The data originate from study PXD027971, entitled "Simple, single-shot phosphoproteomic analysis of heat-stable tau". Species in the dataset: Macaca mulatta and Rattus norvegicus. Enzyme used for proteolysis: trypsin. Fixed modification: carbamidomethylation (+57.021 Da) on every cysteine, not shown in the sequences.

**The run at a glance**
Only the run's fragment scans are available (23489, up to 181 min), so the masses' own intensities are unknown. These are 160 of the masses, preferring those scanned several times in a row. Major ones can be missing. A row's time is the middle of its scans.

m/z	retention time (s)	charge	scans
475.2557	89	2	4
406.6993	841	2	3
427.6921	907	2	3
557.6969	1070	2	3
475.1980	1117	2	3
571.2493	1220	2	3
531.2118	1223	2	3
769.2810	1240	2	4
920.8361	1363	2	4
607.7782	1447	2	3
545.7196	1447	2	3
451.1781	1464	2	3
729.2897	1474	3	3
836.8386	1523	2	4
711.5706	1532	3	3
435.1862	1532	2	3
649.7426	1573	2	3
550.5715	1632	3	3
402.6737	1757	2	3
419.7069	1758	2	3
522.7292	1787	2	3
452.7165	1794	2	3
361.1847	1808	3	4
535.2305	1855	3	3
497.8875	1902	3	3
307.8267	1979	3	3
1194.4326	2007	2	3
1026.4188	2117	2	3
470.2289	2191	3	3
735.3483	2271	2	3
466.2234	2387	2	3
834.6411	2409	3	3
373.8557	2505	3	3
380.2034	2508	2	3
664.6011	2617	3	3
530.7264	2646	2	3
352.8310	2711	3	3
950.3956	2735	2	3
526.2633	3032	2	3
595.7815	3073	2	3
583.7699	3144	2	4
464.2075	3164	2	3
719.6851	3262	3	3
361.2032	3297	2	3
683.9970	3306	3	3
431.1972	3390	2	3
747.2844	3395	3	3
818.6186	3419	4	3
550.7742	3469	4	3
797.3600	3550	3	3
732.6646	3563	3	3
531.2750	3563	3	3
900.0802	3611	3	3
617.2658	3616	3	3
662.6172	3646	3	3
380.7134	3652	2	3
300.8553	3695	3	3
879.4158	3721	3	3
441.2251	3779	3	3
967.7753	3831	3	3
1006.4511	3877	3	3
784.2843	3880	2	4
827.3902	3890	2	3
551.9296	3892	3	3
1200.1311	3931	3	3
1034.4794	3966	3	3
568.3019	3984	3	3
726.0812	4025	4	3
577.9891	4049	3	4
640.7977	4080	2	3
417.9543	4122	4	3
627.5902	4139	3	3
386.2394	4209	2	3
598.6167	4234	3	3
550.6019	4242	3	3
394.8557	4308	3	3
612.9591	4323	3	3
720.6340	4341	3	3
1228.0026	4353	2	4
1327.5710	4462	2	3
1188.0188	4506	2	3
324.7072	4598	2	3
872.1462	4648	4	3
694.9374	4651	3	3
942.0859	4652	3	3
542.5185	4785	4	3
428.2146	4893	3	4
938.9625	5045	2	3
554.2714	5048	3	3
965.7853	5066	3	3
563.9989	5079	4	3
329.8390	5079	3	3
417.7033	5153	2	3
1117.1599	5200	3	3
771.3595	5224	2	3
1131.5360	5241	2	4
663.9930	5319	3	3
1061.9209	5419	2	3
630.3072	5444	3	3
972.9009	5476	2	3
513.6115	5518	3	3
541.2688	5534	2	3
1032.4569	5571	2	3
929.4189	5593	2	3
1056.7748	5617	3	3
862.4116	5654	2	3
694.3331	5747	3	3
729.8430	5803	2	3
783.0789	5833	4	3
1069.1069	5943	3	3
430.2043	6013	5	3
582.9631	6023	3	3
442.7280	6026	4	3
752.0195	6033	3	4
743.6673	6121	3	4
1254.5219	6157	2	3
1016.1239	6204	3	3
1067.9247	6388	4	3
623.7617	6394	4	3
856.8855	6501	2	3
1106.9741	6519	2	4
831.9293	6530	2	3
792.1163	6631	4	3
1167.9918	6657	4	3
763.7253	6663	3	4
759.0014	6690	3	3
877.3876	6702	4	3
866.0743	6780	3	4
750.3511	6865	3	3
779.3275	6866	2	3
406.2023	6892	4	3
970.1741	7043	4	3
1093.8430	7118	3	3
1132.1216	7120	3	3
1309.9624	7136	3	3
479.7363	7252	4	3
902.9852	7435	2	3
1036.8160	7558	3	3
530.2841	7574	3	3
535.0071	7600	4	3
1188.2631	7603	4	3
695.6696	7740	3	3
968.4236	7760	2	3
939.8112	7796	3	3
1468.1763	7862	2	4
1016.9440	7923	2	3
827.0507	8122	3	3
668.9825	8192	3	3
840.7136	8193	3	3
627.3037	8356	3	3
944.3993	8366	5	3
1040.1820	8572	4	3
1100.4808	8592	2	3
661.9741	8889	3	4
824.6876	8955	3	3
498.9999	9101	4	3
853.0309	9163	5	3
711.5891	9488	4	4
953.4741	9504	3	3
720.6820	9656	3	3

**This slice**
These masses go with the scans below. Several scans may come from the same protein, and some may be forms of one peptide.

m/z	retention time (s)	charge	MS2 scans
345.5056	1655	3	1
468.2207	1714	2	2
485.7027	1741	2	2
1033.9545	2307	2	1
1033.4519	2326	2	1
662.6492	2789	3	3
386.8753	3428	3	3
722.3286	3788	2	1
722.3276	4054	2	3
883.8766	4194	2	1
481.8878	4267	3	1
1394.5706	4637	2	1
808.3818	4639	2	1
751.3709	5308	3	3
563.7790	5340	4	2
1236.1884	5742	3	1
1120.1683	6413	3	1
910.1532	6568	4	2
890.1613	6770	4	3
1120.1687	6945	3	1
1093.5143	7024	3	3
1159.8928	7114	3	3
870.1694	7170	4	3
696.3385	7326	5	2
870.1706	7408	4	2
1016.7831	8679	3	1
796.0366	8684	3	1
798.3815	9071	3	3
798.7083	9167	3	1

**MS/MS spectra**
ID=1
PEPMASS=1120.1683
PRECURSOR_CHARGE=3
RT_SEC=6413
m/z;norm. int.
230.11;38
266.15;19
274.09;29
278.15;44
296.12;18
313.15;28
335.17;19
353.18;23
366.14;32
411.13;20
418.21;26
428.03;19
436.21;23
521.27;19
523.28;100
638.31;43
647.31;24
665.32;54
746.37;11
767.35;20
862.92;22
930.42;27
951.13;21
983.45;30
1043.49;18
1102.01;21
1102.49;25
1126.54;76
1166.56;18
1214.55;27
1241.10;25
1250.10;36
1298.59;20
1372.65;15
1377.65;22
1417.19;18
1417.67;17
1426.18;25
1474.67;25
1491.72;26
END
ID: TQT[+79.9663]PPASPAPQPTEERLPSS[+79.9663]PVYEDAASFK
Confidence: fair, 65%
Other possibilities: TQT[+79.9663]PPASPAPQPTEERLPS[+79.9663]SPVYEDAASFK [speculative, 15%]; TQT[+79.9663]PPASPAPQPT[+79.9663]EERLPSSPVYEDAASFK [speculative, 5%]; something unlisted [speculative, 15%]
The doubt is over which residue is modified.
Source protein: Src substrate cortactin (CTTN, A0A1D5RDP4)
Peak identities under the best match:
ion	m/z
b2	230.11
internal PPA	266.15
b3-H3PO4	313.15
internal PPAS	353.18
b3	411.13
internal PPASPA	521.27
y5	523.28
y6	638.31
b7-H3PO4	665.32
y7	767.35
y8	930.42
y27+++	983.45
y19++	1102.01
y10	1126.54
y21++	1214.55
y23++	1298.59
y27++	1474.67

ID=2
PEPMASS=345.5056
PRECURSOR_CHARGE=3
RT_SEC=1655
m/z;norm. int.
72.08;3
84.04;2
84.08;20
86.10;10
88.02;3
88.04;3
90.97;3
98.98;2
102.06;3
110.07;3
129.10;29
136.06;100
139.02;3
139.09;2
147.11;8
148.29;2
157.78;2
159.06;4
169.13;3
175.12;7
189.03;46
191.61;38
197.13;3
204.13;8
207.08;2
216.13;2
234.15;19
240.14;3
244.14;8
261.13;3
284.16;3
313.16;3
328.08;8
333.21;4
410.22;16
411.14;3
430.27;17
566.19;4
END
ID: SRS[+79.9663]PPPVSK
Confidence: firm, 98%
Source protein: Serine/arginine-rich splicing factor 2 (Srsf2, Q6PDU1, Rattus norvegicus)
Peak identities:
ion	m/z
Imm-V	72.08
Imm-K-NH3	84.08
y1-H2O	129.10
y1	147.11
y2-H2O	216.13
y2	234.15
b2	244.14
internal PVS	284.16
b3-H3PO4	313.16
y3	333.21
b4-H3PO4	410.22
b3	411.14
y4	430.27

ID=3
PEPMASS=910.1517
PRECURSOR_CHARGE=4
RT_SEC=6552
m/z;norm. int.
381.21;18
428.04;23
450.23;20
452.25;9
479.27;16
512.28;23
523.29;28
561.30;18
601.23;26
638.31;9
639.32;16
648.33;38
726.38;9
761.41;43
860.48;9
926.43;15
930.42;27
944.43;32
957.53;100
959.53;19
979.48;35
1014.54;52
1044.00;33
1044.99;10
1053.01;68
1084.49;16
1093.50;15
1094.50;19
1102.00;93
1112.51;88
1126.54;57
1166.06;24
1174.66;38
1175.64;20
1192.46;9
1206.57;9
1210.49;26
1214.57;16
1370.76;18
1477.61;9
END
ID: AKTQT[+79.9663]PPAS[+79.9663]PAPQPTEERLPSS[+79.9663]PVYEDAASFK
Confidence: fair, 65%
Other possibilities: AKTQT[+79.9663]PPAS[+79.9663]PAPQPTEERLPS[+79.9663]SPVYEDAASFK [speculative, 15%]; AKT[+79.9663]QTPPAS[+79.9663]PAPQPTEERLPSS[+79.9663]PVYEDAASFK [speculative, 5%]; something unlisted [speculative, 15%]
The doubt is over which residue is modified.
Source protein: Src substrate cortactin (CTTN, A0A1D5RDP4)
Peak identities under the best match:
ion	m/z
y3	381.21
y4	452.25
b5-H3PO4	512.28
y5	523.29
internal PPAS[+79.9663]PA	601.23
y6	638.31
internal PTEERL	726.38
y8	930.42
b9-H3PO4	944.43
y19-H3PO4++	1053.01
y19-NH3++	1093.50
y19++	1102.00
b11-H3PO4	1112.51
y10	1126.54
b11-H2O	1192.46
b11	1210.49
y21++	1214.57
y13	1477.61

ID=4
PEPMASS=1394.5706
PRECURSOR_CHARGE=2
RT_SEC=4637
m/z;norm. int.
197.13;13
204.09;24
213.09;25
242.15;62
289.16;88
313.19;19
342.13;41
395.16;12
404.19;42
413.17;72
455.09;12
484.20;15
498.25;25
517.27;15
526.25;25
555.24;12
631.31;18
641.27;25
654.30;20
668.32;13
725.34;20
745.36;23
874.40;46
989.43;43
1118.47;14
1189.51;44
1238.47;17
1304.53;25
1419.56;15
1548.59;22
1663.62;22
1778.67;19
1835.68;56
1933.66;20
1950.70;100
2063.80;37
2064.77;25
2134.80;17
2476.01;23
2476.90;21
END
ID: VAAAPDEALDGDDEDDAEDENNIDNR
Confidence: firm, 99%
Source protein: GON7 subunit of KEOPS complex (GON7, G7MZ17)
Peak identities:
ion	m/z
internal PD	213.09
b3	242.15
y2	289.16
b4	313.19
internal PDE	342.13
y3	404.19
internal APDE	413.17
y4	517.27
internal PDEAL	526.25
y5	631.31
internal PDEALD	641.27
b7	654.30
b8	725.34
y6	745.36
y7	874.40
y8	989.43
y9	1118.47
y10	1189.51
y22++	1238.47
y11	1304.53
y12	1419.56
y13	1548.59
y14	1663.62
y16	1835.68
y17-NH3	1933.66
y17	1950.70
y18	2063.80
y19	2134.80

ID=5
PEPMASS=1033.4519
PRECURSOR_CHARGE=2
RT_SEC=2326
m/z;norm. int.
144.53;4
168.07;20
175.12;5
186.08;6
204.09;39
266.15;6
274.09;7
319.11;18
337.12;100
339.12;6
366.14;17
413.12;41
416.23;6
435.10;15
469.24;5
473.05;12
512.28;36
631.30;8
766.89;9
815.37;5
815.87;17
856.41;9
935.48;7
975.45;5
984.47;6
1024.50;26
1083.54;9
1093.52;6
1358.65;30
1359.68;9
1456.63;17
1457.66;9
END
ID: AKTQT[+79.9663]PPAS[+79.9663]PAPQPTEER
Confidence: fair, 70%
Other possibilities: AKT[+79.9663]QTPPAS[+79.9663]PAPQPTEER [speculative, 20%]
The doubt is over which residue is modified.
Source protein: Src substrate cortactin (CTTN, A0A1D5RDP4)
Peak identities under the best match:
ion	m/z
y1	175.12
internal PPA	266.15
b5-H3PO4	512.28
y5	631.30
y7	856.41
p-H3PO4++	984.47
y9	1024.50
y10-H3PO4	1093.52
y13-H3PO4	1358.65
y13	1456.63

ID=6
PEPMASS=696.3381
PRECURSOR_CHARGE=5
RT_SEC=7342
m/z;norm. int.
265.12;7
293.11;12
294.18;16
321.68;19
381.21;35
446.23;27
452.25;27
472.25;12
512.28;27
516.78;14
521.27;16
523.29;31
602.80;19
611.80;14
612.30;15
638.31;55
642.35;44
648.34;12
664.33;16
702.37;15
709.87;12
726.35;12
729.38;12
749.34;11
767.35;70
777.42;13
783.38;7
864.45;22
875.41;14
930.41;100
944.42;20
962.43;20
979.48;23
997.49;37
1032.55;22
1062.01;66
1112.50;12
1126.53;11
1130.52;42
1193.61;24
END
ID: AKTQT[+79.9663]PPASPAPQPTEERLPSSPVYEDAASFK
Confidence: fair, 75%
Other possibilities: AKT[+79.9663]QTPPASPAPQPTEERLPSSPVYEDAASFK [speculative, 15%]
The doubt is over which residue is modified.
Source protein: Src substrate cortactin (CTTN, A0A1D5RDP4)
Peak identities under the best match:
ion	m/z
internal YE-CO	265.12
internal YE	293.11
y2	294.18
y3	381.21
y4	452.25
b5-H3PO4	512.28
b11-H3PO4++	516.78
internal PPASPA	521.27
y5	523.29
y6	638.31
y7-H2O	749.34
y7	767.35
b8-H3PO4	777.42
y21+++	783.38
b9-H3PO4	864.45
b8	875.41
y8	930.41
b9-H2O	944.42
b9	962.43
b11-H3PO4	1032.55
y19++	1062.01
b11-H2O	1112.50
y10	1126.53
b11	1130.52

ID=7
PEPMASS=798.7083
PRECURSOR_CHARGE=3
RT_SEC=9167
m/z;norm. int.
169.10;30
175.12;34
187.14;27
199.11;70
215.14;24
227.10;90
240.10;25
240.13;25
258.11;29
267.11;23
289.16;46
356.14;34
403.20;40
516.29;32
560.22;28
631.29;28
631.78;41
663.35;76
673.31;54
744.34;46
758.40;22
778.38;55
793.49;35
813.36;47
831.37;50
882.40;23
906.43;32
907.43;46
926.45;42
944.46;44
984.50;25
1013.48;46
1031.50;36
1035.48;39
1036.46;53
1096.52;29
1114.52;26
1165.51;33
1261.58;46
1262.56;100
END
ID: MYGAHLASISTPEEQDFINNR via the M+1 peak
Confidence: tentative, 50%
Other possibilities: MYGAHLASISTPEEQ[+0.9840]DFINNR [tentative, 40%]
Either deamidation, or the instrument picked a heavier isotope.
Source protein: Brevican core protein (BCAN, A0A5F7ZET1)
Peak identities under the best match:
ion	m/z
y1	175.12
internal TP	199.11
internal PE	227.10
internal EQ-H2O	240.10
internal EQ	258.11
a2	267.11
y2	289.16
internal PEE	356.14
y3	403.20
y4	516.29
b5	560.22
y10++	631.29
y5	663.35
b6	673.31
b7	744.34
y6	778.38
b8-H2O	813.36
b8	831.37
y7	906.43
b9-H2O	926.45
b9	944.46
b10-H2O	1013.48
b10	1031.50
y8	1035.48
b11-H2O	1114.52
y10	1261.58

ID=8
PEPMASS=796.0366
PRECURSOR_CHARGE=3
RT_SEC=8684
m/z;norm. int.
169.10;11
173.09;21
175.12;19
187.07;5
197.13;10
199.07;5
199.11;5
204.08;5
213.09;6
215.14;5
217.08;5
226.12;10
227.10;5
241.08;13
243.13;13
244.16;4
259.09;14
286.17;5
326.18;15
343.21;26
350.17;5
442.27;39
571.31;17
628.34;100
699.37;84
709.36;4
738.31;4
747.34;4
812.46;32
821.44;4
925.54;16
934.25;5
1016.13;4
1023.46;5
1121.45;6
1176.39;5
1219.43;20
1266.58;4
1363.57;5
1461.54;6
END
ID: TALPTSGS[+79.9663]S[+79.9663]AGELELLAGEVPAR
Confidence: speculative, 20%
Other possibilities: TALPTS[+79.9663]GSS[+79.9663]AGELELLAGEVPAR [speculative, 20%]; TALPTS[+79.9663]GS[+79.9663]SAGELELLAGEVPAR [speculative, 15%]; TALPT[+79.9663]SGSS[+79.9663]AGELELLAGEVPAR [speculative, 15%]; something unlisted [speculative, 30%]
The doubt is over which residue is modified.
Source protein: Epsin 1 (EPN1, A0A1D5RGX9), if the peptide is right
Peak identities under the best match:
ion	m/z
internal PA	169.10
b2	173.09
y1	175.12
internal GE	187.07
internal VP	197.13
internal PT	199.11
internal EL-CO	215.14
internal EL	243.13
b3	286.17
y3-NH3	326.18
y3	343.21
y4	442.27
y7	699.37
y8	812.46
y9	925.54
b12-H3PO4	1121.45
b12	1219.43
b14-H3PO4	1363.57
b14	1461.54

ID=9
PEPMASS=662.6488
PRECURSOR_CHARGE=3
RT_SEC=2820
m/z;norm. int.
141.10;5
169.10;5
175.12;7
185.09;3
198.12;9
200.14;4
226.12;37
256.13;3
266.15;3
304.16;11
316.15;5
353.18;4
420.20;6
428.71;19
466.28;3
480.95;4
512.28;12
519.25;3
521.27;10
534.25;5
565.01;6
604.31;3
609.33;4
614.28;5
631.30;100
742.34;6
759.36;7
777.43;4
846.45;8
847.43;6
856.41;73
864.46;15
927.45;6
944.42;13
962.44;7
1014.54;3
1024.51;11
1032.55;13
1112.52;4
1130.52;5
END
ID: AKTQT[+79.9663]PPASPAPQPTEER
Confidence: good, 90%
Other possibilities: AKT[+79.9663]QTPPASPAPQPTEER [speculative, 10%]
The doubt is over which residue is modified.
Source protein: Src substrate cortactin (CTTN, A0A1D5RDP4)
Peak identities under the best match:
ion	m/z
internal PA-CO	141.10
internal PA	169.10
y1	175.12
internal SP	185.09
internal PQ-CO	198.12
b2	200.14
internal PQ	226.12
internal PAS	256.13
internal PPA	266.15
y2	304.16
y5++	316.15
internal PPAS	353.18
y7-NH3++	420.20
y7++	428.71
b5-H3PO4	512.28
internal PPASPA	521.27
y4	534.25
b6-H3PO4	609.33
y5-NH3	614.28
y5	631.30
y6-NH3	742.34
y6	759.36
b8-H3PO4	777.43
y7	856.41
b9-H3PO4	864.46
y8	927.45
b9-H2O	944.42
b9	962.44
y9	1024.51
b11-H3PO4	1032.55
b11-H2O	1112.52
b11	1130.52

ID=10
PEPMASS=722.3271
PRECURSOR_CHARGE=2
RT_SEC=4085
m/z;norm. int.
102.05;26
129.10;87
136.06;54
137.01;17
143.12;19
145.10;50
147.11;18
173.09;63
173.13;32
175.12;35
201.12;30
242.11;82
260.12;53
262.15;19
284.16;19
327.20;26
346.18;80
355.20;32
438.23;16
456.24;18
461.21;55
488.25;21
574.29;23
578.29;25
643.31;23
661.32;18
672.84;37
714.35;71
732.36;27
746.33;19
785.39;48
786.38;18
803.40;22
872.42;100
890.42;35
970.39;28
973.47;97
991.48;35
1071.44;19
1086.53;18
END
ID: TASLTSAAS[+79.9663]IDGNR
Confidence: fair, 65%
Other possibilities: TASLTS[+79.9663]AASIDGNR [speculative, 35%]
The doubt is over which residue is modified.
Source protein: Protein NDRG2 (NDRG2, A0A1D5R6P8)
Peak identities under the best match:
ion	m/z
a2	145.10
b2	173.09
internal SL-CO	173.13
y1	175.12
internal SL	201.12
b3-H2O	242.11
b3	260.12
y3	346.18
b4-H2O	355.20
b5-H2O	456.24
y4	461.21
y5	574.29
y6-H3PO4	643.31
y7-H3PO4	714.35
y8-H3PO4	785.39
y9-H3PO4	872.42
y9	970.39
y10-H3PO4	973.47
y10	1071.44

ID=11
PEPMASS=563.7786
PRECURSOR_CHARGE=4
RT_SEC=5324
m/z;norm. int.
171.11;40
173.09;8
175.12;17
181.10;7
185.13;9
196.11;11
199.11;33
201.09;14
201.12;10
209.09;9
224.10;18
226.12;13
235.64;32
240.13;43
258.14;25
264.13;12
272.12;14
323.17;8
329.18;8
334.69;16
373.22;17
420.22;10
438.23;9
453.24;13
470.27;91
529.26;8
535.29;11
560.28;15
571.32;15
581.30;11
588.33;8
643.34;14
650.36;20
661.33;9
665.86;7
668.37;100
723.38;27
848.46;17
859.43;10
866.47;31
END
ID: GSLAEAVGSPPPAAT[+79.9663]PTPTPPTR
Confidence: tentative, 50%
Other possibilities: GSLAEAVGS[+79.9663]PPPAATPTPTPPTR [speculative, 35%]
The doubt is over which residue is modified.
Source protein: Epsin 1 (EPN1, A0A1D5RGX9)
Peak identities under the best match:
ion	m/z
internal AV	171.11
internal AE-CO	173.09
y1	175.12
internal PT-H2O	181.10
internal LA	185.13
internal PT	199.11
internal AE	201.09
internal SL	201.12
y4++	235.64
b3-H2O	240.13
b3	258.14
internal AEA	272.12
b4	329.18
y6++	334.69
y3	373.22
y4-NH3	453.24
y4	470.27
b6	529.26
y5	571.32
y13-H3PO4++	643.34
y6-H2O	650.36
y6	668.37
y8-H2O	848.46
y8	866.47

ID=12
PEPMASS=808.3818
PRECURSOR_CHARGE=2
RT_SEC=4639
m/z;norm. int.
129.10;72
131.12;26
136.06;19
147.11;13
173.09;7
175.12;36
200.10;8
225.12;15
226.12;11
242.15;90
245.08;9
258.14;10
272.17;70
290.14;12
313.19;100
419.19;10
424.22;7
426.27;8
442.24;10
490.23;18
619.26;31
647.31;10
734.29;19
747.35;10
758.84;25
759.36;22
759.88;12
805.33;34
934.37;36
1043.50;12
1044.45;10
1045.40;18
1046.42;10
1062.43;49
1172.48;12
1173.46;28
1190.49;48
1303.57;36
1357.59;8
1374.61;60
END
ID: unknown

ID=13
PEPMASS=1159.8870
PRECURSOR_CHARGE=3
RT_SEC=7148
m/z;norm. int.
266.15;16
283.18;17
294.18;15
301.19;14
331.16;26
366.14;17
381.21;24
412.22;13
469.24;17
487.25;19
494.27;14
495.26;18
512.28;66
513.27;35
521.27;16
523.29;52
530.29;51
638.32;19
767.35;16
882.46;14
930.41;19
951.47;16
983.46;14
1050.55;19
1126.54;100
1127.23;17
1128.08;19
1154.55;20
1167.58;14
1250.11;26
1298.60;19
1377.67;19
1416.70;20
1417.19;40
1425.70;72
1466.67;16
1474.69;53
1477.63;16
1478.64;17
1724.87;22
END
ID: AKTQTPPASPAPQPTEERLPSS[+79.9663]PVYEDAASFK
Confidence: fair, 70%
Other possibilities: AKTQTPPASPAPQPTEERLPS[+79.9663]SPVYEDAASFK [speculative, 15%]; something unlisted [speculative, 15%]
The doubt is over which residue is modified.
Source protein: Src substrate cortactin (CTTN, A0A1D5RDP4)
Peak identities under the best match:
ion	m/z
internal PPA	266.15
b3-H2O	283.18
y2	294.18
b3	301.19
internal TQT	331.16
y3	381.21
b4-NH3	412.22
b5-H2O	512.28
b5-NH3	513.27
internal PPASPA	521.27
y5	523.29
b5	530.29
y6	638.32
y7	767.35
b9	882.46
y8	930.41
b11	1050.55
y10	1126.54
p-H3PO4+++	1127.23
b22-H2O++	1167.58
y23++	1298.60
y27-H3PO4++	1425.70
y27++	1474.69
y13	1477.63
y13 M+1	1478.64

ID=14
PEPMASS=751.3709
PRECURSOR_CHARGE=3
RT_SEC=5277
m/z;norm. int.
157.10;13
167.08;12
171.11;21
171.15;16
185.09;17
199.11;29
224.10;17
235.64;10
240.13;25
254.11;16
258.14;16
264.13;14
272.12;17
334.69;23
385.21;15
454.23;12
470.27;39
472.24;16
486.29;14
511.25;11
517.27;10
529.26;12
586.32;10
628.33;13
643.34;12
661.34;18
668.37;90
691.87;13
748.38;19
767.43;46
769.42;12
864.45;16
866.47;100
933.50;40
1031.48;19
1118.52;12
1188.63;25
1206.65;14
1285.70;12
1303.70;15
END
ID: GSLAEAVGSPPPAAT[+79.9663]PTPTPPTR
Confidence: firm, 98%
Source protein: Epsin 1 (EPN1, A0A1D5RGX9)
Peak identities:
ion	m/z
internal VG	157.10
internal SP-H2O	167.08
internal AV	171.11
internal SP	185.09
internal PT	199.11
y4++	235.64
b3-H2O	240.13
internal AEA-H2O	254.11
b3	258.14
internal AEA	272.12
y6++	334.69
y7++	385.21
y4	470.27
b6-H2O	511.25
b6	529.26
b7	628.33
y6	668.37
y14-H3PO4++	691.87
y7	769.42
y8	866.47
y10	1118.52
y12-H3PO4	1188.63

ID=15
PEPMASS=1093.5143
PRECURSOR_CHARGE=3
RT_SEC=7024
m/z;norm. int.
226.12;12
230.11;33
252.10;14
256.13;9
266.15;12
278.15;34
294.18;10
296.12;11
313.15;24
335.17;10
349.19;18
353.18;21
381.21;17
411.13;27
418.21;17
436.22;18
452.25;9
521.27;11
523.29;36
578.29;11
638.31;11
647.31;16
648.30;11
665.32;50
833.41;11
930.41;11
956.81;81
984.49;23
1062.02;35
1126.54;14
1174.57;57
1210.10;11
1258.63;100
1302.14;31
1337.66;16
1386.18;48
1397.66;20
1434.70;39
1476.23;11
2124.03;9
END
ID: TQT[+79.9663]PPASPAPQPTEERLPSSPVYEDAASFK
Confidence: good, 95%
Source protein: Src substrate cortactin (CTTN, A0A1D5RDP4)
Peak identities:
ion	m/z
internal PQ	226.12
b2	230.11
internal PAS	256.13
internal PPA	266.15
y2	294.18
b3-H3PO4	313.15
internal PPAS	353.18
y3	381.21
b3	411.13
y4	452.25
internal PPASPA	521.27
y5	523.29
b6-H3PO4	578.29
y6	638.31
b7-H3PO4	665.32
b9-H3PO4	833.41
y8	930.41
y27+++	956.81
b19-H3PO4++	984.49
y19++	1062.02
y10	1126.54
y21++	1174.57
y22++	1210.10
y23++	1258.63
y24++	1302.14
y25++	1337.66
y26++	1386.18
y13	1397.66
y27++	1434.70
y28-H3PO4++	1476.23

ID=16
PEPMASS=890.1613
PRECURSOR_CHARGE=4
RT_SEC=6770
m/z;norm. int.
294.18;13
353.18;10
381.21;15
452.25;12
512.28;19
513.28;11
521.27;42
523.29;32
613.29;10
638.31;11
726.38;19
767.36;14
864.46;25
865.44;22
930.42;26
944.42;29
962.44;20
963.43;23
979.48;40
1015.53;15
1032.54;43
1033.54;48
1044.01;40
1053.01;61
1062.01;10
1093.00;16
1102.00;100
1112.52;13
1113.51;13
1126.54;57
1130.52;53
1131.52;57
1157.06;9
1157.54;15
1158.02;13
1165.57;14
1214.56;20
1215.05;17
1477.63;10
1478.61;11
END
Compared with scan 15, the neutral mass is about 279.10 Da heavier. The peaks in common include that scan's y2, y3, y4, y5, y6, y8 and y10.
ID: AKTQT[+79.9663]PPASPAPQPTEERLPSS[+79.9663]PVYEDAASFK
Confidence: tentative, 55%
Other possibilities: AKTQT[+79.9663]PPASPAPQPTEERLPS[+79.9663]SPVYEDAASFK [speculative, 15%]; AKTQTPPAS[+79.9663]PAPQPTEERLPSS[+79.9663]PVYEDAASFK [speculative, 15%]; something unlisted [speculative, 15%]
The doubt is over which residue is modified.
Source protein: Src substrate cortactin (CTTN, A0A1D5RDP4), if the peptide is right
Peak identities under the best match:
ion	m/z
y2	294.18
internal PPAS	353.18
y3	381.21
y4	452.25
b5-H3PO4	512.28
internal PPASPA	521.27
y5	523.29
internal PTEER	613.29
y6	638.31
internal PTEERL	726.38
y7	767.36
b9-H3PO4	864.46
y8	930.42
b9-H2O	944.42
b9	962.44
b11-H3PO4	1032.54
b11-H3PO4 M+1	1033.54
y19-H3PO4++	1053.01
y19-H2O++	1093.00
y19++	1102.00
b11-H2O	1112.52
b11-NH3	1113.51
y10	1126.54
b11	1130.52
y21-H3PO4++	1165.57
y21++	1214.56
y13	1477.63

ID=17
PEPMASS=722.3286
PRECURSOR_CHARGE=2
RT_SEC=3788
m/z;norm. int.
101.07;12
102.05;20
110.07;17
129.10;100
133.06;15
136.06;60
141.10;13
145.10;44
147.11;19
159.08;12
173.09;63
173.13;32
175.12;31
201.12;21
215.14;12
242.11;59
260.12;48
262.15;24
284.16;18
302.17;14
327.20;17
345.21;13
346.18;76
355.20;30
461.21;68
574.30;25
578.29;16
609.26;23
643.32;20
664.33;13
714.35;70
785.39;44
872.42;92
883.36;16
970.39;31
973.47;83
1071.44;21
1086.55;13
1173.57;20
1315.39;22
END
ID: TASLTSAAS[+79.9663]IDGNR
Confidence: firm, 99%
Source protein: Protein NDRG2 (NDRG2, A0A1D5R6P8)
Peak identities:
ion	m/z
a2	145.10
internal AS	159.08
b2	173.09
internal SL-CO	173.13
y1	175.12
internal SL	201.12
internal LT	215.14
b3-H2O	242.11
b3	260.12
internal SLT-H2O	284.16
internal SLT	302.17
y3	346.18
b4-H2O	355.20
y4	461.21
y5	574.30
y6-H3PO4	643.32
y7-H3PO4	714.35
y8-H3PO4	785.39
y9-H3PO4	872.42
y8	883.36
y9	970.39
y10-H3PO4	973.47
y10	1071.44
y11-H3PO4	1086.55
y12-H3PO4	1173.57

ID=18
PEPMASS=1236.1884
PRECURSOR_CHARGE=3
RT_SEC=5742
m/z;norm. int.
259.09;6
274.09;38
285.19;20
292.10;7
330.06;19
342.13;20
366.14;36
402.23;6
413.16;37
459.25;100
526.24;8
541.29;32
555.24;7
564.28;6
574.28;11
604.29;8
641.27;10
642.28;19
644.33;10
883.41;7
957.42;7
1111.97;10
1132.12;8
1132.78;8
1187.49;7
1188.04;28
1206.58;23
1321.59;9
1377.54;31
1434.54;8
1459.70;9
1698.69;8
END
ID: VAAAPDEALDGDDEDDAEDEN[+0.9840]NIDNRTNFDGPSAK
Confidence: speculative, 25%
Other possibilities: VAAAPDEALDGDDEDDAEDENN[+0.9840]IDNRTNFDGPSAK [speculative, 25%]; VAAAPDEALDGDDEDDAEDENNIDNRTNFDGPSAK via the M+1 peak [speculative, 5%]; something unlisted [tentative, 45%]
Either deamidation, or the instrument picked a heavier isotope.
Source protein: GON7 subunit of KEOPS complex (GON7, G7MZ17), if the peptide is right
Peak identities under the best match:
ion	m/z
internal PDE	342.13
y4	402.23
internal APDE	413.16
y5	459.25
internal PDEAL	526.24
y6	574.28
internal PDEALD	641.27
y20++	1111.97
y11	1206.58
y12	1321.59
y25++	1377.54

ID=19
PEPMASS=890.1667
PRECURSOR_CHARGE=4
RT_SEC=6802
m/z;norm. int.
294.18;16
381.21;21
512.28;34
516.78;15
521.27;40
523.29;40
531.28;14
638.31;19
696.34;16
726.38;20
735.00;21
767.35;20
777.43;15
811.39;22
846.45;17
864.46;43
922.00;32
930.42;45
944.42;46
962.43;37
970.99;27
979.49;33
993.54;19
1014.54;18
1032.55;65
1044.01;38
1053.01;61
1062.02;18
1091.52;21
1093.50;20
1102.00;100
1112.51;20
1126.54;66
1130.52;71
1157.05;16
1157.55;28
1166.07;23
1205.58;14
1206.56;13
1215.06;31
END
Against scan 15, this peptide measures about 279.12 Da heavier. The peaks in common include that scan's y2, y3, y5, y6, y8 and y10.
ID: AKTQT[+79.9663]PPASPAPQPTEERLPSS[+79.9663]PVYEDAASFK
Confidence: fair, 65%
Other possibilities: AKTQT[+79.9663]PPASPAPQPTEERLPS[+79.9663]SPVYEDAASFK [speculative, 15%]; AKT[+79.9663]QTPPASPAPQPTEERLPSS[+79.9663]PVYEDAASFK [speculative, 5%]; something unlisted [speculative, 15%]
The doubt is over which residue is modified.
Source protein: Src substrate cortactin (CTTN, A0A1D5RDP4)
Peak identities under the best match:
ion	m/z
y2	294.18
y3	381.21
b5-H3PO4	512.28
b11-H3PO4++	516.78
internal PPASPA	521.27
y5	523.29
y6	638.31
internal PTEERL	726.38
y19+++	735.00
y7	767.35
b8-H3PO4	777.43
b9-H3PO4	864.46
y8	930.42
b9-H2O	944.42
b9	962.43
b11-H3PO4	1032.55
y19-H3PO4++	1053.01
y19-NH3++	1093.50
y19++	1102.00
b11-H2O	1112.51
y10	1126.54
b11	1130.52

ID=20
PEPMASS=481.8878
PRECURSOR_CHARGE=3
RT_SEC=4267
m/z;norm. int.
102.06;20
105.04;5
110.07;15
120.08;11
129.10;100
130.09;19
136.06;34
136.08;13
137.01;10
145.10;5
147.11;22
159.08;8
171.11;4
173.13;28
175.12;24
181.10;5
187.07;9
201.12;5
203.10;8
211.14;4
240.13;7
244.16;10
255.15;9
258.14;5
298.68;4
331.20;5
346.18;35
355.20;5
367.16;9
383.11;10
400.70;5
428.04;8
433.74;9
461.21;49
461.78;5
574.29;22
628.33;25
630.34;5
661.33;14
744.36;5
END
ID: TAS[+79.9663]LTSAASIDGNR
Confidence: tentative, 40%
Other possibilities: TASLTS[+79.9663]AASIDGNR [speculative, 25%]; T[+79.9663]ASLTSAASIDGNR [speculative, 10%]; TASLT[+79.9663]SAASIDGNR [speculative, 10%]
The doubt is over which residue is modified.
Source protein: Protein NDRG2 (NDRG2, A0A1D5R6P8)
Peak identities under the best match:
ion	m/z
a2	145.10
y1	175.12
y3	346.18
b4-H3PO4	355.20
y4	461.21
y5	574.29
y6	661.33

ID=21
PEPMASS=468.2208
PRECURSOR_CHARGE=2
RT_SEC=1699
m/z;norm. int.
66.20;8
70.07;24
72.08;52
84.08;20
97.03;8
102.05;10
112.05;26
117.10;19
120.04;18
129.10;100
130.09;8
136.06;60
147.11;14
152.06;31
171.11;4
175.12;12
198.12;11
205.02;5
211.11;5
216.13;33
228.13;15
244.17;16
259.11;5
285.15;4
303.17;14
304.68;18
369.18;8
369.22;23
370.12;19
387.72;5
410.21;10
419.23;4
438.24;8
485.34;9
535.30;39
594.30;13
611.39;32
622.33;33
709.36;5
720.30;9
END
ID: SKSPS[+79.9663]PPR
Confidence: good, 85%
Other possibilities: something unlisted [speculative, 15%]
Source protein: Apoptotic chromatin condensation inducer in the nucleus (ACIN1, A0A1D5QZ94)
Peak identities:
ion	m/z
Imm-P	70.07
Imm-K-NH3	84.08
y1	175.12
b2-H2O	198.12
b2	216.13
b3-H2O	285.15
b3	303.17
y3	369.22
p-H3PO4++	419.23
y4-H3PO4	438.24
y5-H3PO4	535.30
y6-H3PO4	622.33
y6	720.30

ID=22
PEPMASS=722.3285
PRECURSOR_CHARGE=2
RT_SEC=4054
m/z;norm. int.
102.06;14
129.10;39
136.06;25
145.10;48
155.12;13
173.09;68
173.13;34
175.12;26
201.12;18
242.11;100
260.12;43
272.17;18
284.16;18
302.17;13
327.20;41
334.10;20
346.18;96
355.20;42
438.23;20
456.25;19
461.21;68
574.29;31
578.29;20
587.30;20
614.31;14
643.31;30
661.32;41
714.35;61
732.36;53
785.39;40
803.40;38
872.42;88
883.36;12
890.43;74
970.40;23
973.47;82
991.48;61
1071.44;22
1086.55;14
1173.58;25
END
The same precursor as scan 17, but 4 min later. The peaks in common include that scan's b3, y1, y3, y4, y5, y8, y9 and y10.
ID: TASLTSAAS[+79.9663]IDGNR
Confidence: fair, 75%
Other possibilities: TASLTS[+79.9663]AASIDGNR [speculative, 20%]
The doubt is over which residue is modified.
Source protein: Protein NDRG2 (NDRG2, A0A1D5R6P8)
Peak identities under the best match:
ion	m/z
a2	145.10
b2	173.09
internal SL-CO	173.13
y1	175.12
internal SL	201.12
b3-H2O	242.11
b3	260.12
internal SLT-H2O	284.16
internal SLT	302.17
y3	346.18
b4-H2O	355.20
b5-H2O	456.25
y4	461.21
y5	574.29
y12-H3PO4++	587.30
b7-H2O	614.31
y6-H3PO4	643.31
y7-H3PO4	714.35
y8-H3PO4	785.39
y9-H3PO4	872.42
y8	883.36
y9	970.40
y10-H3PO4	973.47
y10	1071.44
y11-H3PO4	1086.55
y12-H3PO4	1173.58

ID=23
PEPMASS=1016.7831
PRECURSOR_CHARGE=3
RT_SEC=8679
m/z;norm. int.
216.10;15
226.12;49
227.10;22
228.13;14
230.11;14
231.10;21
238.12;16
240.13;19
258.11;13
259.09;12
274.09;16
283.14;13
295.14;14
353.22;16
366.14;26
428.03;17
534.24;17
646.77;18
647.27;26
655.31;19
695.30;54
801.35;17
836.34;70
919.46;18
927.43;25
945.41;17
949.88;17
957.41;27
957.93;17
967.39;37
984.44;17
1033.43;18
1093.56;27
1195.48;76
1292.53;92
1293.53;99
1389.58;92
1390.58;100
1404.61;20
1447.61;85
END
ID: GAINM[+15.9949]GDAFSPAPAGTQGPPPMMGMNMNNR
Confidence: tentative, 60%
Other possibilities: something unlisted [tentative, 40%]
Source protein: Paraspeckle component 1 (Pspc1, Q4KLH4, Rattus norvegicus), if the peptide is right
Peak identities:
ion	m/z
internal PAG	226.12
internal AGT	230.11
internal APA	240.13
internal QGP	283.14
y4	534.24
y11++	646.77
y11++ M+1	647.27
y12++	695.30
y7	836.34
y8	967.39
y10	1195.48
y11	1292.53
y11 M+1	1293.53
y12	1389.58
y12 M+1	1390.58

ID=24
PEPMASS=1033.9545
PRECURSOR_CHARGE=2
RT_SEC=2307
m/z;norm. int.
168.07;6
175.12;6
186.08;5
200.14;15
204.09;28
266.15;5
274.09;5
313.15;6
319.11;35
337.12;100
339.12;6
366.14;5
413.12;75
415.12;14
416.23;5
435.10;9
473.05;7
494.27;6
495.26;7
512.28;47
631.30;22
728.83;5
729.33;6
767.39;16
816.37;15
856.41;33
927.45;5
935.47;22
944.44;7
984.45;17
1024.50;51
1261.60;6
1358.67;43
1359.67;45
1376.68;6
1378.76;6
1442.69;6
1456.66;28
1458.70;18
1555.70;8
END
ID: AKTQT[+79.9663]PPAS[+79.9663]PAPQPTEER via the M+1 peak
Confidence: tentative, 55%
Other possibilities: AKT[+79.9663]QTPPAS[+79.9663]PAPQPTEER via the M+1 peak [speculative, 35%]
The doubt is over which residue is modified.
Source protein: Src substrate cortactin (CTTN, A0A1D5RDP4)
Peak identities under the best match:
ion	m/z
y1	175.12
b2	200.14
internal PPA	266.15
b5-H3PO4	512.28
y5	631.30
y13++	728.83
y13++ M+1	729.33
y7	856.41
y8	927.45
y9	1024.50
y13-H3PO4	1358.67
y13-H3PO4 M+1	1359.67
y13	1456.66

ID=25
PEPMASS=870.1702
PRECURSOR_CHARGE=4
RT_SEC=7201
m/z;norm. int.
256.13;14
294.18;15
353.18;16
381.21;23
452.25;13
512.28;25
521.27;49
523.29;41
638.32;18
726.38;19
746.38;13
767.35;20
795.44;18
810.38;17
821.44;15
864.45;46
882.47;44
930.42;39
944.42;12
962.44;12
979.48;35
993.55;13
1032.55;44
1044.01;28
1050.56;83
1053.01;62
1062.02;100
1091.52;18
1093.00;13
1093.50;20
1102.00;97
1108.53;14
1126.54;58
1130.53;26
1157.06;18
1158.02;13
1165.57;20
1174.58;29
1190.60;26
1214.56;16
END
Relative to scan 15, the neutral mass is about 199.13 Da heavier. Shared peaks include scan 15's y2, y3, y4, y5, y6, y8 and y10.
ID: AKTQTPPASPAPQPTEERLPSS[+79.9663]PVYEDAASFK
Confidence: fair, 70%
Other possibilities: AKTQTPPASPAPQPTEERLPS[+79.9663]SPVYEDAASFK [speculative, 15%]; something unlisted [speculative, 15%]
The doubt is over which residue is modified.
Source protein: Src substrate cortactin (CTTN, A0A1D5RDP4)
Peak identities under the best match:
ion	m/z
internal PAS	256.13
y2	294.18
internal PPAS	353.18
y3	381.21
y4	452.25
b5-H2O	512.28
internal PPASPA	521.27
y5	523.29
y6	638.32
internal PTEERL	726.38
y7	767.35
b8	795.44
b9-H2O	864.45
b9	882.47
y8	930.42
b11-H2O	1032.55
b11	1050.56
y19-H3PO4++	1053.01
y19-H2O++	1093.00
y19-H2O++ M+1	1093.50
y19++	1102.00
y10-H2O	1108.53
y10	1126.54
y21-H3PO4++	1165.57
y21++	1214.56

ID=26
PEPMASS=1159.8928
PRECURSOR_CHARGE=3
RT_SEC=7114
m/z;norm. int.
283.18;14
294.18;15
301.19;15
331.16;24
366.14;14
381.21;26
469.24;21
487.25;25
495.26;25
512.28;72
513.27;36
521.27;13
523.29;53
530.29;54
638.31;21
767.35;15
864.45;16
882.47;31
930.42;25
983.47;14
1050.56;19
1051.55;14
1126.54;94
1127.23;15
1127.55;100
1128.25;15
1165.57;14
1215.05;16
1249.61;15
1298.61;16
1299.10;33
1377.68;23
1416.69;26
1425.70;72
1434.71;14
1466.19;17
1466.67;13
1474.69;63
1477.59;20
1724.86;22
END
Compared with scan 15, this peptide measures about 199.14 Da heavier. Recurring here: that scan's y2, y3, y5, y6, y8 and y10.
ID: AKTQTPPASPAPQPTEERLPSS[+79.9663]PVYEDAASFK
Confidence: fair, 65%
Other possibilities: AKTQTPPASPAPQPTEERLPS[+79.9663]SPVYEDAASFK [speculative, 15%]; AKTQTPPASPAPQPT[+79.9663]EERLPSSPVYEDAASFK [speculative, 5%]
The doubt is over which residue is modified.
Source protein: Src substrate cortactin (CTTN, A0A1D5RDP4)
Peak identities under the best match:
ion	m/z
b3-H2O	283.18
y2	294.18
b3	301.19
internal TQT	331.16
y3	381.21
b5-H2O	512.28
b5-NH3	513.27
internal PPASPA	521.27
y5	523.29
b5	530.29
y6	638.31
y7	767.35
b9-H2O	864.45
b9	882.47
y8	930.42
b11	1050.56
y10	1126.54
p-H3PO4+++	1127.23
y10 M+1	1127.55
y21-H3PO4++	1165.57
y23-H3PO4++	1249.61
y23++	1298.61
y27-H3PO4++	1425.70
y27-NH3++	1466.19
y27++	1474.69

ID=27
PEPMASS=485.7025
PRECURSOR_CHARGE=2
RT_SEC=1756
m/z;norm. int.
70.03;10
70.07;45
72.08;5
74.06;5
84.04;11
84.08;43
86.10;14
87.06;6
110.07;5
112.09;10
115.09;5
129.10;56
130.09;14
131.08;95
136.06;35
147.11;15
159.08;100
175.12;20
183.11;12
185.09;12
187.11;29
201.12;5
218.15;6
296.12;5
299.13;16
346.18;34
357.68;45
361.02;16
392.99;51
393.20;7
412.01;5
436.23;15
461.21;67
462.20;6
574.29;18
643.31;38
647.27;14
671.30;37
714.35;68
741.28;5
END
Relative to scan 17, this peptide measures about 473.25 Da lighter. Recurring here: scan 17's y1, y3, y4 and y5.
ID: SAAS[+79.9663]IDGNR
Confidence: firm, 99%
Source protein: Protein NDRG2 (NDRG2, A0A1D5R6P8)
Peak identities:
ion	m/z
Imm-L/I	86.10
Imm-N	87.06
Imm-R-NH3	112.09
a2	131.08
b2	159.08
y1	175.12
b4-H3PO4	299.13
y3	346.18
y7-H3PO4++	357.68
y8-H3PO4++	393.20
y4	461.21
y5	574.29
y6-H3PO4	643.31
y7-H3PO4	714.35

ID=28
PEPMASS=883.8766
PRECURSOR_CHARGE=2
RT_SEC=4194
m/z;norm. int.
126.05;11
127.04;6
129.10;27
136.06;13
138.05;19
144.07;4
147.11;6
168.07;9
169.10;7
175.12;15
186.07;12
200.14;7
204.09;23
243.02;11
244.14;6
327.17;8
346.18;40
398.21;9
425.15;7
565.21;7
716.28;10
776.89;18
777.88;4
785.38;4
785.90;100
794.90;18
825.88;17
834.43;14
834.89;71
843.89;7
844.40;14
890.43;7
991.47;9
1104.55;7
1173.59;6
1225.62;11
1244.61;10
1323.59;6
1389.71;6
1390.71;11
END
ID: SRT[+79.9663]AS[+79.9663]LTSAASIDGNR
Confidence: fair, 65%
Other possibilities: S[+79.9663]RTAS[+79.9663]LTSAASIDGNR [speculative, 35%]
The doubt is over which residue is modified.
Source protein: Protein NDRG2 (NDRG2, A0A1D5R6P8)
Peak identities under the best match:
ion	m/z
y1	175.12
b2	244.14
b3-H3PO4	327.17
y3	346.18
b4-H3PO4	398.21
b3	425.15
b5-H3PO4	565.21
y8-H2O	785.38
p-H3PO4++	834.89
y9	890.43
y10	991.47
y11	1104.55
y12-H3PO4	1173.59
y13-H3PO4	1244.61
b13-H3PO4	1323.59

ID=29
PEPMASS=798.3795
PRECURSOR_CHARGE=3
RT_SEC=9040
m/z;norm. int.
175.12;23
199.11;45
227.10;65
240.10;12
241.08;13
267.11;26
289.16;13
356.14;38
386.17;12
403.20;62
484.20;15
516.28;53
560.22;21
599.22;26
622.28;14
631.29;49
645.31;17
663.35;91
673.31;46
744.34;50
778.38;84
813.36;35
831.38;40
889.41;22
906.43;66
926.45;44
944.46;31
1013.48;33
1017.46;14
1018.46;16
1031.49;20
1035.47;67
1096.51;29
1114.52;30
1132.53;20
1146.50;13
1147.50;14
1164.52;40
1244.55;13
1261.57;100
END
ID: MYGAHLASISTPEEQDFINNR
Confidence: firm, 99%
Source protein: Brevican core protein (BCAN, A0A5F7ZET1)
Peak identities:
ion	m/z
y1	175.12
internal TP	199.11
internal PE	227.10
a2	267.11
y2	289.16
internal PEE	356.14
y3-NH3	386.17
y3	403.20
y4	516.28
b5	560.22
internal PEEQD	599.22
y10-H2O++	622.28
y10++	631.29
a6	645.31
y5	663.35
b6	673.31
b7	744.34
y6	778.38
b8-H2O	813.36
b8	831.38
y7-NH3	889.41
y7	906.43
b9-H2O	926.45
b9	944.46
b10-H2O	1013.48
y8-H2O	1017.46
y8-NH3	1018.46
b10	1031.49
y8	1035.47
b11-H2O	1114.52
b11	1132.53
y9-H2O	1146.50
y9-H2O M+1	1147.50
y9	1164.52
y10	1261.57

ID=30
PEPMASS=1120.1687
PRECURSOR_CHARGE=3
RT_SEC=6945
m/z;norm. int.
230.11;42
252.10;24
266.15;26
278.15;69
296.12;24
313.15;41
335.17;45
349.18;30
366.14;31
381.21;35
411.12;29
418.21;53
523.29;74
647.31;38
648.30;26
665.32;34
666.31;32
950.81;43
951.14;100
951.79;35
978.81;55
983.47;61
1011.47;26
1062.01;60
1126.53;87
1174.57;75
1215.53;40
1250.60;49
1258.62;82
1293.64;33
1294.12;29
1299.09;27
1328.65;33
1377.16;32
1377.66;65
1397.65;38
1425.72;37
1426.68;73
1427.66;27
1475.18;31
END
Against scan 15, this peptide measures about 79.96 Da heavier. The peaks in common include scan 15's b3, y3, y5, y10, y13, y19++, y21++ and y23++.
ID: TQT[+79.9663]PPAS[+79.9663]PAPQPTEERLPSSPVYEDAASFK
Confidence: good, 85%
Other possibilities: something unlisted [speculative, 15%]
Source protein: Src substrate cortactin (CTTN, A0A1D5RDP4)
Peak identities:
ion	m/z
b2	230.11
internal PPA	266.15
b3-H3PO4	313.15
y3	381.21
b3	411.12
y5	523.29
y9-H2O	1011.47
y19++	1062.01
y10	1126.53
y21++	1174.57
y23++	1258.62
y25-H3PO4++	1328.65
y26-H3PO4++	1377.16
y26-H3PO4++ M+1	1377.66
y13	1397.65

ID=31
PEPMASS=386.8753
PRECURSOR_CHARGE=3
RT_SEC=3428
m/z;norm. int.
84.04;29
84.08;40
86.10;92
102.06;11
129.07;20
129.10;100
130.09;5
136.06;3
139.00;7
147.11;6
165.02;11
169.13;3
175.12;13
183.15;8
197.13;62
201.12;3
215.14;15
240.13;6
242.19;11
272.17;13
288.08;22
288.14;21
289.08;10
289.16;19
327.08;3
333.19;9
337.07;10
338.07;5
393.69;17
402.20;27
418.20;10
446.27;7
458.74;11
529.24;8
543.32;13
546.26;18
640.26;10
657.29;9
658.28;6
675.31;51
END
ID: EILKEQENR
Confidence: firm, 99%
Source protein: protein deglycase (PARK7, H9FPH1)
Peak identities:
ion	m/z
Imm-E-H2O	84.04
Imm-K-NH3	84.08
Imm-L/I	86.10
a1	102.06
y1	175.12
a2	215.14
internal LK	242.19
y2	289.16
y6-NH3++	393.69
y6++	402.20
y3	418.20
y7++	458.74
y4-NH3	529.24
y4	546.26
y5-H2O	657.29
y5-NH3	658.28
y5	675.31

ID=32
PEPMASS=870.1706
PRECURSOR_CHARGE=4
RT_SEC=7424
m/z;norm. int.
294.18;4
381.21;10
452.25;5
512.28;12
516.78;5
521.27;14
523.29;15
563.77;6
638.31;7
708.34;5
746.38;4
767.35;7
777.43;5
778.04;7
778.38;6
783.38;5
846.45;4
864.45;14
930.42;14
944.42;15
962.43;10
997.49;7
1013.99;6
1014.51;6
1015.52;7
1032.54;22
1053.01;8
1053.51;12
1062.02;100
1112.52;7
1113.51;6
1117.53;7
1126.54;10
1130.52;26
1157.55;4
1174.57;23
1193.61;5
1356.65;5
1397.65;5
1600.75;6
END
Against scan 30, this peptide measures about 119.17 Da heavier. Shared peaks include scan 30's y3, y5, y10, y13, y19++ and y21++.
ID: AKTQT[+79.9663]PPASPAPQPTEERLPSSPVYEDAASFK
Confidence: fair, 70%
Other possibilities: AKT[+79.9663]QTPPASPAPQPTEERLPSSPVYEDAASFK [speculative, 15%]; something unlisted [speculative, 15%]
The doubt is over which residue is modified.
Source protein: Src substrate cortactin (CTTN, A0A1D5RDP4)
Peak identities under the best match:
ion	m/z
y2	294.18
y3	381.21
y4	452.25
b5-H3PO4	512.28
b11-H3PO4++	516.78
internal PPASPA	521.27
y5	523.29
y10++	563.77
y6	638.31
y19+++	708.34
y7	767.35
b8-H3PO4	777.43
y21+++	783.38
b9-H3PO4	864.45
y8	930.42
b9-H2O	944.42
b9	962.43
b11-H3PO4	1032.54
y19-H2O++	1053.01
y19-NH3++	1053.51
y19++	1062.02
b11-H2O	1112.52
y20-NH3++	1117.53
y10	1126.54
b11	1130.52
y21++	1174.57
y13	1397.65

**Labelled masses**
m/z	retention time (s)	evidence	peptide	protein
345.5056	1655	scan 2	SRS[+79.9663]PPPVSK	Srsf2
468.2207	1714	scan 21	SKSPS[+79.9663]PPR	ACIN1
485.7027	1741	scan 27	SAAS[+79.9663]IDGNR	NDRG2
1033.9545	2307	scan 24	AKTQT[+79.9663]PPAS[+79.9663]PAPQPTEER via the M+1 peak (site uncertain)	CTTN
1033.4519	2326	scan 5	AKTQT[+79.9663]PPAS[+79.9663]PAPQPTEER (site uncertain)	CTTN
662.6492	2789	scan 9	AKTQT[+79.9663]PPASPAPQPTEER (site uncertain)	CTTN
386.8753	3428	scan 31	EILKEQENR	PARK7
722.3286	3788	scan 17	TASLTSAAS[+79.9663]IDGNR	NDRG2
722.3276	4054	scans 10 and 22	TASLTSAAS[+79.9663]IDGNR (site uncertain)	NDRG2
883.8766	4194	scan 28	SRT[+79.9663]AS[+79.9663]LTSAASIDGNR (site uncertain)	NDRG2
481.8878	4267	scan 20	TAS[+79.9663]LTSAASIDGNR (site uncertain)	NDRG2
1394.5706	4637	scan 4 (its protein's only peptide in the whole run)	VAAAPDEALDGDDEDDAEDENNIDNR	GON7 (rests on one peptide)
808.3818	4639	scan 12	not assigned	-
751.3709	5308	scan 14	GSLAEAVGSPPPAAT[+79.9663]PTPTPPTR	EPN1
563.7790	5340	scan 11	GSLAEAVGSPPPAAT[+79.9663]PTPTPPTR (site uncertain)	EPN1
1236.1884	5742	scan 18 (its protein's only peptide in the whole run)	VAAAPDEALDGDDEDDAEDEN[+0.9840]NIDNRTNFDGPSAK (only a guess)	GON7, if the peptide is right (rests on one peptide)
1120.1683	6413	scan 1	TQT[+79.9663]PPASPAPQPTEERLPSS[+79.9663]PVYEDAASFK (site uncertain)	CTTN
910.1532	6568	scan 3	AKTQT[+79.9663]PPAS[+79.9663]PAPQPTEERLPSS[+79.9663]PVYEDAASFK (site uncertain)	CTTN
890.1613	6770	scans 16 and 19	AKTQT[+79.9663]PPASPAPQPTEERLPSS[+79.9663]PVYEDAASFK (site uncertain)	CTTN
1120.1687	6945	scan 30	TQT[+79.9663]PPAS[+79.9663]PAPQPTEERLPSSPVYEDAASFK	CTTN
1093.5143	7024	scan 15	TQT[+79.9663]PPASPAPQPTEERLPSSPVYEDAASFK	CTTN
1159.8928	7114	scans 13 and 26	AKTQTPPASPAPQPTEERLPSS[+79.9663]PVYEDAASFK (site uncertain)	CTTN
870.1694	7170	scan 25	AKTQTPPASPAPQPTEERLPSS[+79.9663]PVYEDAASFK (site uncertain)	CTTN
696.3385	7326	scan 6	AKTQT[+79.9663]PPASPAPQPTEERLPSSPVYEDAASFK (site uncertain)	CTTN
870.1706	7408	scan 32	AKTQT[+79.9663]PPASPAPQPTEERLPSSPVYEDAASFK (site uncertain)	CTTN
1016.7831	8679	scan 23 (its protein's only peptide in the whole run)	GAINM[+15.9949]GDAFSPAPAGTQGPPPMMGMNMNNR (uncertain)	Pspc1, if the peptide is right (rests on one peptide)
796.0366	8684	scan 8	TALPTSGS[+79.9663]S[+79.9663]AGELELLAGEVPAR (only a guess)	EPN1, if the peptide is right
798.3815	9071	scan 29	MYGAHLASISTPEEQDFINNR	BCAN
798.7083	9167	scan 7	MYGAHLASISTPEEQDFINNR via the M+1 peak (uncertain)	BCAN

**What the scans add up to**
- Scans 1, 3, 5, 6, 9, 13, 15, 19, 24, 25, 26, 30 and 32: 3 peptides of Src substrate cortactin (CTTN, A0A1D5RDP4). These scans cover residues 413-444 of its 566 residues. Scan 16 may belong here too.
- Scans 10, 17, 20, 22, 27 and 28: 3 peptides of Protein NDRG2 (NDRG2, A0A1D5R6P8). These scans cover residues 364-379 of its 407 residues.